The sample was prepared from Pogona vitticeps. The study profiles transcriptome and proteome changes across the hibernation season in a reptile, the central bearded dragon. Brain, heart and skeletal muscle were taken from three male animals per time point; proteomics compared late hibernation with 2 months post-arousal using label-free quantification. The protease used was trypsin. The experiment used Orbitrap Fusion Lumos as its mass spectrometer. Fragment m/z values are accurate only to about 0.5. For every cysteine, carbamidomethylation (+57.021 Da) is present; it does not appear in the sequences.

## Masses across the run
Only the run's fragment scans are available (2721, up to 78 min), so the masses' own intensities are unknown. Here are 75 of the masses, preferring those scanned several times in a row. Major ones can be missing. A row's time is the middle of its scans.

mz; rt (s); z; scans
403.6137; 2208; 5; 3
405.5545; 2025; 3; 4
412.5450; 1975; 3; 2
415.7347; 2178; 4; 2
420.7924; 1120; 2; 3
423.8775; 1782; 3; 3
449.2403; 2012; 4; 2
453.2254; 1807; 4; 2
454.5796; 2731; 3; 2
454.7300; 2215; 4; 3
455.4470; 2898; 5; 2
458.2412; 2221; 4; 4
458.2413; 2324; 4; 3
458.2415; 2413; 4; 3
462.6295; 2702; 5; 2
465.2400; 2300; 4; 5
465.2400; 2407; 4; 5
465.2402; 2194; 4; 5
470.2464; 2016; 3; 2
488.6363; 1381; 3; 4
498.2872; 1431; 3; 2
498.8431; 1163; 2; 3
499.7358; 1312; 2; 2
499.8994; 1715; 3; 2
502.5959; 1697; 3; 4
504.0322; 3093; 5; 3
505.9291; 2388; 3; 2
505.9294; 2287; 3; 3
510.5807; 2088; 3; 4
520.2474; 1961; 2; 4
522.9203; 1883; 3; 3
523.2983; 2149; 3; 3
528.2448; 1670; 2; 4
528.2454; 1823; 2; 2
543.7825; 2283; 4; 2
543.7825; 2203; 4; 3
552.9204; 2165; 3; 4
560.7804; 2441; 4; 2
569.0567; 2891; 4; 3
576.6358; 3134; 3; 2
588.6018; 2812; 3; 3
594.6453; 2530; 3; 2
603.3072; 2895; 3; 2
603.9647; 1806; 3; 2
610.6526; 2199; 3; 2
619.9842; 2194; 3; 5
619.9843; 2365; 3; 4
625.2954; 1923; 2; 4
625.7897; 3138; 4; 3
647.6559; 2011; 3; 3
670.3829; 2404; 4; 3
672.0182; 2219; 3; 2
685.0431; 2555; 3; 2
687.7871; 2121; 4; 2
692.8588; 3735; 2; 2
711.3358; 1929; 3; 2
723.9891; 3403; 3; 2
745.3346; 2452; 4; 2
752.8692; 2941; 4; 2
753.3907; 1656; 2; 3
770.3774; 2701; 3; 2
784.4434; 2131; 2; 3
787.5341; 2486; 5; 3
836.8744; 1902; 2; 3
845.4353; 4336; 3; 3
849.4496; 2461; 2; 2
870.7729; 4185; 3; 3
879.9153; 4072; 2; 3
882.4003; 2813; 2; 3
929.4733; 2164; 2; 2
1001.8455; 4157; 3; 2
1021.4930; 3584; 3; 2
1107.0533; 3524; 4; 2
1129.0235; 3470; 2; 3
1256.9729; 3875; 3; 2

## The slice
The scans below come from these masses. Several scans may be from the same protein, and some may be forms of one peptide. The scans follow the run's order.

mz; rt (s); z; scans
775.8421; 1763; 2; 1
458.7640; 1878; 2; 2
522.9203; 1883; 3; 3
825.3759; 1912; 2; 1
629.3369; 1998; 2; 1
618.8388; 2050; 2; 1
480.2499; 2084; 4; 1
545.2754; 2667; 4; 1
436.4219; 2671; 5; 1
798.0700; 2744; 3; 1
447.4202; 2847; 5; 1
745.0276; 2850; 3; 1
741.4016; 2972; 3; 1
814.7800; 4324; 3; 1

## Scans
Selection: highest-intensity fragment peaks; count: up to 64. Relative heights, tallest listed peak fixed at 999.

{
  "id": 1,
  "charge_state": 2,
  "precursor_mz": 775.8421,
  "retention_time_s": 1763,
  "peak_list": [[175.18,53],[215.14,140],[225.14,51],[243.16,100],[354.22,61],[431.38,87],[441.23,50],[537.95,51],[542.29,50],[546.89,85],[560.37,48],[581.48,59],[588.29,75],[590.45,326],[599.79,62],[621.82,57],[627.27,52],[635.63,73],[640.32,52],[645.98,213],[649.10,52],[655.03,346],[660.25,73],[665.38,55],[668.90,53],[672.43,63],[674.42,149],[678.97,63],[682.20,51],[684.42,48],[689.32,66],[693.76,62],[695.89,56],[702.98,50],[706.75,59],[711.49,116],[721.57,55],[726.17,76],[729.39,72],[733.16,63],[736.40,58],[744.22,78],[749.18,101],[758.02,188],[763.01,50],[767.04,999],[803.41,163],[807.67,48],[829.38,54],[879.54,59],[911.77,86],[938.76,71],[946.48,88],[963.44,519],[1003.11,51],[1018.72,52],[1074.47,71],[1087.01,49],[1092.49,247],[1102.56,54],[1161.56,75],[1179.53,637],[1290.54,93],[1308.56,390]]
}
Proposed peptides: {"ELESECENEQKR": "almost certain"}
What each peak is: y(1) 175.18 | a(2) 215.14 | b(2)-H2O 225.14 | b(2) 243.16 | b(3)-H2O 354.22 | y(3) 431.38 | b(4)-H2O 441.23 | y(4)-H2O 542.29 | y(8)^2+ 546.89 | b(5) 588.29 | y(9)^2+ 590.45 | y(10)-H2O^2+ 645.98 | y(10)^2+ 655.03 | y(5) 674.42 | y(11)^2+ 711.49 | precursor-H2O^2+ 767.04 | y(6) 803.41 | y(7)-NH3 946.48 | y(7) 963.44 | y(8)-H2O 1074.47 | y(8) 1092.49 | b(9)-H2O 1102.56 | y(9)-H2O 1161.56 | y(9) 1179.53 | y(10)-H2O 1290.54 | y(10) 1308.56

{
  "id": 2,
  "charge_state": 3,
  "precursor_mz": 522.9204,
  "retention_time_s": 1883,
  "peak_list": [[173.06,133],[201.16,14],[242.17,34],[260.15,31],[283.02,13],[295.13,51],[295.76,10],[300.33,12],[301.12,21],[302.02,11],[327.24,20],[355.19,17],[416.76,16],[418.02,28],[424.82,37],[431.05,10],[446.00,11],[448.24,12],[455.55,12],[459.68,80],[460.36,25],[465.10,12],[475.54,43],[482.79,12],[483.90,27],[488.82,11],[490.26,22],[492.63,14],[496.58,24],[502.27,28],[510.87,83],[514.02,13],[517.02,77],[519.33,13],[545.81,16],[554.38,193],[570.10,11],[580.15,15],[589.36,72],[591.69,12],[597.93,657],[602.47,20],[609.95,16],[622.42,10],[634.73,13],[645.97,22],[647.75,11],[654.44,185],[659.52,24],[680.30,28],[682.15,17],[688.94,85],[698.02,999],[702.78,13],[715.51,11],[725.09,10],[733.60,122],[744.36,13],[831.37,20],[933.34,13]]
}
Proposed peptides: {"TASLSSATSGDGNRSR": "almost certain"}
What each peak is: b(2) 173.06 | b(3)-H2O 242.17 | b(3) 260.15 | y(5)^2+ 295.13 | y(8)^2+ 424.82 | b(5) 460.36 | y(9)^2+ 475.54 | y(10)^2+ 510.87 | precursor-H2O^3+ 517.02 | y(11)^2+ 554.38 | y(5) 589.36 | y(12)^2+ 597.93 | y(13)^2+ 654.44 | y(14)-H2O^2+ 688.94 | y(14)^2+ 698.02 | y(15)^2+ 733.60

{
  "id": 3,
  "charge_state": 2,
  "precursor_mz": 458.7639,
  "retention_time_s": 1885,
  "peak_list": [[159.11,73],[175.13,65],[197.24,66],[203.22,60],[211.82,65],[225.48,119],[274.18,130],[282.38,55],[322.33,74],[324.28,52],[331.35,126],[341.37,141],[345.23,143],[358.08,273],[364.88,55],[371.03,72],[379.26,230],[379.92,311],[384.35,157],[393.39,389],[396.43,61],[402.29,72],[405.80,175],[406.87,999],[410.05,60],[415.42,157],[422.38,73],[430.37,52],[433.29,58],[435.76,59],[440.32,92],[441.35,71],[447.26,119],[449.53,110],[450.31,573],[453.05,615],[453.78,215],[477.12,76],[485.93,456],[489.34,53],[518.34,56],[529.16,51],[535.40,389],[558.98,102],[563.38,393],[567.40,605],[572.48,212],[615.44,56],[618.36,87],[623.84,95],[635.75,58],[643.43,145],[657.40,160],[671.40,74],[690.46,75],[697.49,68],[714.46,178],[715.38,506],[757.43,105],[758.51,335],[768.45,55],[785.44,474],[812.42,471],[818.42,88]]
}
Proposed peptides: {"SADAIKGVR": "highly likely"}
What each peak is: b(2) 159.11 | y(1) 175.13 | b(3) or y(2) 274.18 | y(3) 331.35 | b(4) 345.23 | y(7)^2+ 379.92 | y(8)^2+ 415.42 | b(5)-H2O 440.32 | y(5) 572.48 | a(7) 615.44 | b(7) or y(6) 643.43 | a(8) 714.46 | y(7) 758.51

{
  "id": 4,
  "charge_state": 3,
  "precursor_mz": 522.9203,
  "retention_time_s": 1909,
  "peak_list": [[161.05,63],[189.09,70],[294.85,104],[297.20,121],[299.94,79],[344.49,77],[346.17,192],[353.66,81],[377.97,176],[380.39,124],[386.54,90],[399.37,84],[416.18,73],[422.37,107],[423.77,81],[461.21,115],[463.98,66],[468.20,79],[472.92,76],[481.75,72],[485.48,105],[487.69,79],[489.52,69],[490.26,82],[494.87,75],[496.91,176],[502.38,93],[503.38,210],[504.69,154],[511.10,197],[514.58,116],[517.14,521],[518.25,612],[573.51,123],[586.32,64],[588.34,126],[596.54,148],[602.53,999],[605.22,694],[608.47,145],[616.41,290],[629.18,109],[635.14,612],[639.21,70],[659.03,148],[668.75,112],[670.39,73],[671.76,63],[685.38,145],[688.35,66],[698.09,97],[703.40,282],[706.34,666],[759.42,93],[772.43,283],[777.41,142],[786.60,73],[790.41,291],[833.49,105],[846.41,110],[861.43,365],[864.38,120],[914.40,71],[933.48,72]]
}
Proposed peptides: {"SRTASLSSATSGDGNR": "almost certain"}
What each peak is: y(3) 346.17 | y(7)^2+ 353.66 | y(8)-H2O^2+ 380.39 | b(4) 416.18 | b(9)-H2O^2+ 422.37 | y(4) 461.21 | b(10)-H2O^2+ 472.92 | b(10)^2+ 481.75 | b(5) 503.38 | precursor-H2O^3+ 517.14 | y(5) 518.25 | a(6) or y(6)-NH3 588.34 | b(13)-H2O^2+ 602.53 | y(6) 605.22 | b(6) 616.41 | b(7)-H2O 685.38 | b(7) 703.40 | y(7) 706.34 | b(8)-H2O 772.43 | y(8) 777.41 | b(8) 790.41 | y(9)-H2O 846.41 | b(9) 861.43 | y(9) 864.38 | y(10)-H2O 933.48

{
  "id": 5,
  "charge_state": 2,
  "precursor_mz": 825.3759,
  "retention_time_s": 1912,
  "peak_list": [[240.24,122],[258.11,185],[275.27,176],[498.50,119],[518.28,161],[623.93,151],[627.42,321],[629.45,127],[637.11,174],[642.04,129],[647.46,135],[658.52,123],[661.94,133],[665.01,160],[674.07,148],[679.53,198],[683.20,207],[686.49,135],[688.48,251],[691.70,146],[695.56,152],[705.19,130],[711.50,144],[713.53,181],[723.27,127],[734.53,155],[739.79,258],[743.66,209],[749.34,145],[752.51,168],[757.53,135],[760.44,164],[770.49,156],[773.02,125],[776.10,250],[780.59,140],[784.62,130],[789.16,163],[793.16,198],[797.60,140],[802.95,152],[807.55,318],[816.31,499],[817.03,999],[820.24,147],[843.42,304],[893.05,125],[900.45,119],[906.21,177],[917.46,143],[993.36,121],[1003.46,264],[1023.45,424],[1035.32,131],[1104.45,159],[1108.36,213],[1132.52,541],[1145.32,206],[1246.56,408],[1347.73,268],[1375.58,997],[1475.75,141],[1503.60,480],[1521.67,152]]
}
Proposed peptides: {"VRELESECENEQK": "almost certain"}
What each peak is: y(2) 275.27 | y(4) 518.28 | b(10)^2+ 623.93 | b(5) 627.42 | y(5) 647.46 | b(11)^2+ 688.48 | b(12)^2+ 752.51 | y(12)^2+ 776.10 | y(6) 807.55 | precursor-H2O^2+ 816.31 | b(7) 843.42 | b(8) 1003.46 | y(8) 1023.45 | b(9) 1132.52 | b(10) 1246.56 | b(11) 1375.58 | b(12) 1503.60

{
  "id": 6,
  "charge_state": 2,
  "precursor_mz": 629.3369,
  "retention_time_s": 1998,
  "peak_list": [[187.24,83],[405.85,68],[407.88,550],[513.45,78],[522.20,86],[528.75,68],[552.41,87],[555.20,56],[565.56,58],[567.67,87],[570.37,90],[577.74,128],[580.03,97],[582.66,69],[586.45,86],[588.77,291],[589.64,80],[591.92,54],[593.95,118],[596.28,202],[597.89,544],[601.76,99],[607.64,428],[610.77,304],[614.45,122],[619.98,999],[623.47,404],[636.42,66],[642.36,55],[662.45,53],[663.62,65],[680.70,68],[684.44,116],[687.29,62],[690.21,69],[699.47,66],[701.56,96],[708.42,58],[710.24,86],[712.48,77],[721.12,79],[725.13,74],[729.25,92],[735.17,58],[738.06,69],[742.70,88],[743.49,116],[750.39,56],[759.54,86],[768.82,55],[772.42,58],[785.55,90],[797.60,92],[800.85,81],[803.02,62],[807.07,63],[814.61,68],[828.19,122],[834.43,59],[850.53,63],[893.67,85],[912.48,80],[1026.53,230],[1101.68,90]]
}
Proposed peptides: {"TINDLNAQRGR": "highly likely"}
What each peak is: a(2) 187.24 | y(7)^2+ 407.88 | precursor-H2O^2+ 619.98 | y(6)-NH3 684.44 | y(6) 701.56 | b(7) 742.70 | y(7)-NH3 797.60 | y(7) 814.61 | b(9) 1026.53

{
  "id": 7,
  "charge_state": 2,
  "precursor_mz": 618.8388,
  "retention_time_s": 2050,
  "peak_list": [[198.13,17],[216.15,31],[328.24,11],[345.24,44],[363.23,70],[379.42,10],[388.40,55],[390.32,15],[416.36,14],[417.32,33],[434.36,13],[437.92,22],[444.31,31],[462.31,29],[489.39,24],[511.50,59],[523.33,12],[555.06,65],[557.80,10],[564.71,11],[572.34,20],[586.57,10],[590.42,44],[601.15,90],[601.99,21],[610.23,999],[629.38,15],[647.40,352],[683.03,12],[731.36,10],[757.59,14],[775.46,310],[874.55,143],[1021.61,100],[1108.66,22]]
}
Proposed peptides: {"QSFVKGTVQSR": "almost certain"}
What each peak is: b(2)-H2O 198.13 | b(2) 216.15 | b(3)-H2O 345.24 | b(3) 363.23 | y(7)^2+ 388.40 | y(3) 390.32 | y(8)^2+ 437.92 | b(4)-H2O 444.31 | b(4) 462.31 | y(4) 489.39 | y(9)^2+ 511.50 | y(10)^2+ 555.06 | precursor-H2O^2+ 610.23 | y(6) 647.40 | y(7) 775.46 | y(8) 874.55 | y(9) 1021.61 | y(10) 1108.66

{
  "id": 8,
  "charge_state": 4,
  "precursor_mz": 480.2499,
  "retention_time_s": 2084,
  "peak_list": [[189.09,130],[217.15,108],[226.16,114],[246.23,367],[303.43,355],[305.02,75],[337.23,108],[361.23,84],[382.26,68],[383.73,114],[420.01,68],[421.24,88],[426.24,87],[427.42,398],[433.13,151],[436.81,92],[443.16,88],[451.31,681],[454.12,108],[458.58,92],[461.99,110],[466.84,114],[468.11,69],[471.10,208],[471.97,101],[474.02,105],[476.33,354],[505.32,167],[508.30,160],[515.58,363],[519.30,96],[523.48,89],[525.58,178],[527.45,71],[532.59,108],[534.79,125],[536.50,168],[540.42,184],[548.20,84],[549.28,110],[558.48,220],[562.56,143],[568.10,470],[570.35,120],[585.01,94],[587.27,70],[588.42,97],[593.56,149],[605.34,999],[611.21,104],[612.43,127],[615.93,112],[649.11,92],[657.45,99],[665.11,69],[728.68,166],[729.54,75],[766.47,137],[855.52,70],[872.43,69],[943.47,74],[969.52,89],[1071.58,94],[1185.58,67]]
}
Proposed peptides: {"SEKERIEAQNKPFDAR": "almost certain"}
What each peak is: a(2) 189.09 | b(2) 217.15 | y(2) 246.23 | y(5)^2+ 303.43 | y(3) 361.23 | b(7)^2+ 436.81 | b(12)^3+ 471.10 | y(4) 508.30 | y(13)^3+ 525.58 | b(9)-H2O^2+ 527.45 | b(9)^2+ 536.50 | b(14)^3+ 558.48 | y(14)^3+ 568.10 | y(5)-H2O 587.27 | y(10)^2+ 588.42 | b(10)^2+ 593.56 | y(5) 605.34 | y(15)^3+ 611.21 | b(5)-H2O 612.43 | b(11)^2+ 657.45 | b(7)-NH3 855.52 | b(8) 943.47 | b(9) 1071.58 | b(10) 1185.58

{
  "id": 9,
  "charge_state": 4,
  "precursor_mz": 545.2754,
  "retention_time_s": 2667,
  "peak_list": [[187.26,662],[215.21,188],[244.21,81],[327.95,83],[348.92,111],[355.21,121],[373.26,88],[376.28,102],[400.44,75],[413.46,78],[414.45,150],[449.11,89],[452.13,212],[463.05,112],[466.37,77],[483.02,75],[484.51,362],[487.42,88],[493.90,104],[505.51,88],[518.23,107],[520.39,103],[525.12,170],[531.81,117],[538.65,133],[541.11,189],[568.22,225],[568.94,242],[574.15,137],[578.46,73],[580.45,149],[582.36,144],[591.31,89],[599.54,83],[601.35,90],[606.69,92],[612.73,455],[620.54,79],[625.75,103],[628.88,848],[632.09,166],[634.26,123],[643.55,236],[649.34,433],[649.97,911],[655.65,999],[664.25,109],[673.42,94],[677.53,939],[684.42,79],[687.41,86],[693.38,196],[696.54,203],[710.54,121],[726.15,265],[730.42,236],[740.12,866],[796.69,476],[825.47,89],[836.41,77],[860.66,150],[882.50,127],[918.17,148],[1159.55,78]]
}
Proposed peptides: {"TLEDQLSEVKAKEEEHHR": "almost certain"}
What each peak is: a(2) 187.26 | b(2) 215.21 | y(3) 449.11 | y(7)^2+ 483.02 | y(12)^3+ 493.90 | y(8)^2+ 518.23 | precursor-H2O^4+ 541.11 | y(4) 578.46 | y(9)^2+ 582.36 | y(15)^3+ 612.73 | y(10)^2+ 632.09 | y(16)^3+ 655.65 | y(11)^2+ 696.54 | y(12)^2+ 740.12 | y(13)^2+ 796.69 | y(6) 836.41 | y(14)^2+ 860.66 | y(15)^2+ 918.17

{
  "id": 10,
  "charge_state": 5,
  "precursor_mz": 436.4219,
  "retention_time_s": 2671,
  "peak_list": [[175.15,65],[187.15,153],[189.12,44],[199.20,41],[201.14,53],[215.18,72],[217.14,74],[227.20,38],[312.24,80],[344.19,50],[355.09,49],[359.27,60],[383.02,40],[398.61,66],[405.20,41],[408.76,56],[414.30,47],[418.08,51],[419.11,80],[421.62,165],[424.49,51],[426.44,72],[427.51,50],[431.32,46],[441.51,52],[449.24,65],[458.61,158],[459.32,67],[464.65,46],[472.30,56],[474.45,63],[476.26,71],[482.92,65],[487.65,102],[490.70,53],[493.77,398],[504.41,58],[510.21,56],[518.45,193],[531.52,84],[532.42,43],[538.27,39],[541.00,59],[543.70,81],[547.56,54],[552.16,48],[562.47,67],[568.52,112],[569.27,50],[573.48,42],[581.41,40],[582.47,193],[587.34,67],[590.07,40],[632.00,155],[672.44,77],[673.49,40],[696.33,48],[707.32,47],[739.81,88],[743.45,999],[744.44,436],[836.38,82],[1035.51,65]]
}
The same neutral mass as scan 9, in a different charge state and at about the same time. Recurring here: scan 9's b(2), y(3), y(6), y(8)^2+, y(9)^2+, y(10)^2+, y(12)^2+ and y(12)^3+.
Proposed peptides: {"TLEDQLSEVKAKEEEHHR": "almost certain"}
What each peak is: y(1) 175.15 | a(2) 187.15 | b(2) 215.18 | y(2) 312.24 | b(3) 344.19 | y(6)^2+ 419.11 | y(10)^3+ 421.62 | y(3) 449.24 | b(4) 459.32 | y(12)^3+ 493.77 | y(8)^2+ 518.45 | y(13)^3+ 531.52 | b(5)-H2O 569.27 | y(9)^2+ 582.47 | b(5) 587.34 | y(10)^2+ 632.00 | y(5) 707.32 | y(12)^2+ 739.81 | y(6) 836.38 | y(8) 1035.51

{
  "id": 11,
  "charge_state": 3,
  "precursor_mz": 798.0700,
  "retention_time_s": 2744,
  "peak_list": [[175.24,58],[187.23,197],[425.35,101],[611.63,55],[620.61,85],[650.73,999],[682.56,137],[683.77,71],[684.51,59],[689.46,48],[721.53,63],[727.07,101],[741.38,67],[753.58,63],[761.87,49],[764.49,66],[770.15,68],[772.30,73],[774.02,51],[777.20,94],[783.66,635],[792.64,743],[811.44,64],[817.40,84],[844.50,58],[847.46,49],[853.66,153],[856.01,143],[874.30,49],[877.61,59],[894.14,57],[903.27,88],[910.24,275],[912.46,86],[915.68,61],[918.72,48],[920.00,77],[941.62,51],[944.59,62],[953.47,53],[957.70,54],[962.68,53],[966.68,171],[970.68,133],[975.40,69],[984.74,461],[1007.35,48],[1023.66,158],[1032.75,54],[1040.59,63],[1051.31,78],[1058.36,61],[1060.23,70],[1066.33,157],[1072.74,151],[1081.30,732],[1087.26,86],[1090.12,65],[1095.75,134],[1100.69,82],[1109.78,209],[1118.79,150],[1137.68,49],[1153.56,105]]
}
Proposed peptides: {"TINDLNAQRGRLQTEAGEYSR": "almost certain"}
What each peak is: y(1) 175.24 | a(2) 187.23 | y(3) 425.35 | b(11)^2+ 620.61 | y(17)^3+ 650.73 | y(6) 682.56 | y(19)^3+ 727.07 | y(13)^2+ 761.87 | y(7) 811.44 | b(15)^2+ 856.01 | y(8) 912.46 | y(16)^2+ 918.72 | b(17)^2+ 920.00 | b(18)^2+ 984.74 | y(18)-H2O^2+ or y(9)-NH3 1023.66 | y(18)^2+ 1032.75 | y(9) 1040.59 | b(19)^2+ 1066.33 | b(20)-H2O^2+ 1100.69 | b(20)^2+ 1109.78 | y(10) 1153.56

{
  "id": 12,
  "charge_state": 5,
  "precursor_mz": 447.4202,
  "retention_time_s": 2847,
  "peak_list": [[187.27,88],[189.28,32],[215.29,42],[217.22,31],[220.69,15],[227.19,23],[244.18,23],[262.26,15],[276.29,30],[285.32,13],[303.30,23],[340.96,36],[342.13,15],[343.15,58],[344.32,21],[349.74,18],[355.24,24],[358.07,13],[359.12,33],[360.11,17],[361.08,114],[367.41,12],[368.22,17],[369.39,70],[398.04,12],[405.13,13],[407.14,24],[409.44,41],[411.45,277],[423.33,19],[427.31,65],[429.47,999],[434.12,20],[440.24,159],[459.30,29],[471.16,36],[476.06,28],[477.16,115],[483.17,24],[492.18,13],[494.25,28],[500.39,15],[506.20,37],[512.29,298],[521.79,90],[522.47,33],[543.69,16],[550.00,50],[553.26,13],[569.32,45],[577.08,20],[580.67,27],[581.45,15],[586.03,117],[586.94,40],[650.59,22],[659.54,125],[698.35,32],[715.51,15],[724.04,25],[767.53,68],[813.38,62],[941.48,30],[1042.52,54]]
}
Proposed peptides: {"TLEDQLSEFKTKDEEHQR": "almost certain"}
What each peak is: a(2) 187.27 | b(2) 215.29 | y(2) 303.30 | y(3) 440.24 | b(4) 459.30 | y(12)^3+ 512.29 | y(8)^2+ 521.79 | y(9)^2+ 586.03 | y(10)^2+ 659.54 | y(5) 698.35 | y(11)^2+ 724.04 | y(12)^2+ 767.53 | y(6) 813.38 | y(7) 941.48 | y(8) 1042.52

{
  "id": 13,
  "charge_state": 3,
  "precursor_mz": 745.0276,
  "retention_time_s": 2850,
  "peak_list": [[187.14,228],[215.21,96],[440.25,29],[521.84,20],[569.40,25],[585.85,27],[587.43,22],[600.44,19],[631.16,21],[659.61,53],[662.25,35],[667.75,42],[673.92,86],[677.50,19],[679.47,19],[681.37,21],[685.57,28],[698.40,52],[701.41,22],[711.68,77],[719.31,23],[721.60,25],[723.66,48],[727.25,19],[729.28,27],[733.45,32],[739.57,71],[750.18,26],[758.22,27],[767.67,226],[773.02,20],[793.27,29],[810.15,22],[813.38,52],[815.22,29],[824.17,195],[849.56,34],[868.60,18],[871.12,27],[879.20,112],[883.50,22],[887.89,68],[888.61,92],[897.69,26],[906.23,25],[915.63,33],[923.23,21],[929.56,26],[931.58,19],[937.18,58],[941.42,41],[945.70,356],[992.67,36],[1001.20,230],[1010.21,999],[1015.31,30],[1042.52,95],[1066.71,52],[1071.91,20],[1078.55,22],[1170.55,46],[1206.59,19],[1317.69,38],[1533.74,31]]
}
Same neutral mass as scan 12, at another charge and at about the same time. Shared peaks include that scan's y(3), y(5), y(6), y(7), y(8), y(9)^2+, y(10)^2+ and y(12)^2+.
Proposed peptides: {"TLEDQLSEFKTKDEEHQR": "almost certain"}
What each peak is: a(2) 187.14 | b(2) 215.21 | y(3) 440.25 | y(4) 569.40 | y(9)^2+ 585.85 | y(10)^2+ 659.61 | y(16)^3+ 673.92 | y(5)-NH3 681.37 | y(5) 698.40 | y(12)^2+ 767.67 | y(6) 813.38 | y(13)^2+ or b(14)-H2O^2+ 824.17 | y(14)-H2O^2+ 879.20 | y(14)^2+ 887.89 | b(15)^2+ 897.69 | y(7) 941.42 | y(15)^2+ 945.70 | y(16)-H2O^2+ 1001.20 | y(16)^2+ 1010.21 | y(8) 1042.52 | y(17)^2+ 1066.71 | y(9) 1170.55 | y(10) 1317.69 | y(12) 1533.74

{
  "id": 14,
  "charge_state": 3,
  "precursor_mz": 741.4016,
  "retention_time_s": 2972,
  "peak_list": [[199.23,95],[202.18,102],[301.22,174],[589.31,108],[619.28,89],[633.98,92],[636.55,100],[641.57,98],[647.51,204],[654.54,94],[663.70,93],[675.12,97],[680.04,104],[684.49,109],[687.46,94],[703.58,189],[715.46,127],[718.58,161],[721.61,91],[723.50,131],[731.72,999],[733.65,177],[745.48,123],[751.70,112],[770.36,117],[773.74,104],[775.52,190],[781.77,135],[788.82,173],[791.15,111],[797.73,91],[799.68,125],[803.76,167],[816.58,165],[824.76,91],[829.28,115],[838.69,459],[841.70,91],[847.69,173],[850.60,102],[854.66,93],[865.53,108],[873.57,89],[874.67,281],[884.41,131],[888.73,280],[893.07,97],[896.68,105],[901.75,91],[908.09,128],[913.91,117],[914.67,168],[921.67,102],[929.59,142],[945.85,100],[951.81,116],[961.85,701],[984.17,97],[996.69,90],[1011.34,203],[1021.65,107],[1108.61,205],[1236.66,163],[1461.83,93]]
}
Against scan 7, this peptide measures about 985.52 Da heavier. Shared peaks include scan 7's y(6), y(7), y(8), y(9) and y(10).
Proposed peptides: {"NSVFVVDPKQSFVKGTVQSR": "almost certain"}
What each peak is: b(2) 202.18 | b(3) 301.22 | y(11)^2+ 619.28 | y(17)^3+ 641.57 | y(6) 647.51 | b(12)^2+ 675.12 | y(19)^3+ 703.58 | b(13)-H2O^2+ 715.46 | y(13)^2+ 731.72 | y(7) 775.52 | b(14)^2+ or y(14)^2+ 788.82 | y(15)^2+ 838.69 | y(8) 874.67 | b(17)-H2O^2+ 908.09 | y(17)^2+ 961.85 | y(18)^2+ 1011.34 | y(9) 1021.65 | y(10) 1108.61 | y(11) 1236.66 | y(13) 1461.83

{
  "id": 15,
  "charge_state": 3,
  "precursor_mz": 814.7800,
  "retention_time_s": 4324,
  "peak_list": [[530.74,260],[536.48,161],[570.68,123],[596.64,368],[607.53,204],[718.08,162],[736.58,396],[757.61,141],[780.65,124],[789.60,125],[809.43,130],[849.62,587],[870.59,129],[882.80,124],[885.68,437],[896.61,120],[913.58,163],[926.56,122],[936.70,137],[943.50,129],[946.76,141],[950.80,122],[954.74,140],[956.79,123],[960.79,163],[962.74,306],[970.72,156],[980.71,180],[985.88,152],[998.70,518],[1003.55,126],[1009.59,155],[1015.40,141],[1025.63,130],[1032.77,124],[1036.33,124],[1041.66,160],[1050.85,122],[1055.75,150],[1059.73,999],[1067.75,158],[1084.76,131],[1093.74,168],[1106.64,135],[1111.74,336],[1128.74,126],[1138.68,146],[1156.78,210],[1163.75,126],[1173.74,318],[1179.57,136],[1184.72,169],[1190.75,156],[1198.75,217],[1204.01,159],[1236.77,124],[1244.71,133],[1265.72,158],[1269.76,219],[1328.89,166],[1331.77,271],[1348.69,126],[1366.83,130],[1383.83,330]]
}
Proposed peptides: {"LKGTLEDQIISANPLLEAFGNAK": "about even", "IKGTLEDQIISANPLLEAFGNAK": "about even"}
What each peak is (best match): y(5) 536.48 | y(6) 607.53 | y(7) 736.58 | b(7) 757.61 | y(8) 849.62 | b(8) 885.68 | y(9) 962.74 | b(9)-H2O 980.71 | b(9) 998.70 | y(10) 1059.73 | b(10)-H2O 1093.74 | b(10) 1111.74 | y(11) 1173.74 | b(11) 1198.75 | y(12) 1244.71 | b(12) 1269.76 | y(13) 1331.77 | b(13) 1383.83

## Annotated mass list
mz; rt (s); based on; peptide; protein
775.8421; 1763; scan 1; ELESECENEQKR; Myosin-4-like (A0ABM5FM93)
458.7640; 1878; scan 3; SADAIKGVR; a variant or close relative of Myosin-4-like (A0ABM5FM93)
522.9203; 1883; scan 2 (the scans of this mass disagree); TASLSSATSGDGNRSR; NDRG2
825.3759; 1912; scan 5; VRELESECENEQK; Myosin-4-like (A0ABM5FM93)
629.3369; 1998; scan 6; TINDLNAQRGR; a variant or close relative of Myosin-4-like (A0ABM5FM93)
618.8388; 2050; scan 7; QSFVKGTVQSR; a variant or close relative of Myosin-4-like (A0ABM5FM93)
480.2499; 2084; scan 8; SEKERIEAQNKPFDAR; Myosin-4-like (A0ABM5FM93)
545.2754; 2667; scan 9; TLEDQLSEVKAKEEEHHR; a variant or close relative of Myosin-4-like (A0ABM5FM93)
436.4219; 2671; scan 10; TLEDQLSEVKAKEEEHHR; a variant or close relative of Myosin-4-like (A0ABM5FM93)
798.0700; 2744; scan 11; TINDLNAQRGRLQTEAGEYSR; a variant or close relative of Myosin-4-like (A0ABM5FM93)
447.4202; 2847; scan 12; TLEDQLSEFKTKDEEHQR; Myosin-4-like (A0ABM5FM93)
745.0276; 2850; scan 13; TLEDQLSEFKTKDEEHQR; Myosin-4-like (A0ABM5FM93)
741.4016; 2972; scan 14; NSVFVVDPKQSFVKGTVQSR; a variant or close relative of Myosin-4-like (A0ABM5FM93)
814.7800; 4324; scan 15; LKGTLEDQIISANPLLEAFGNAK (I or L uncertain); Myosin-4-like (A0ABM5FM93)

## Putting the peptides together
- Scans 1, 3, 5, 6, 7, 8, 9, 10, 11, 12, 13, 14 and 15: 11 peptides of Myosin-4-like (LOC110075059, A0ABM5FM93) or of its close relatives.
- Scans 2 and 4: 2 peptides of Protein NDRG2 (NDRG2, A0A6J0UQN3). These scans cover residues 343-360 of its 384 residues.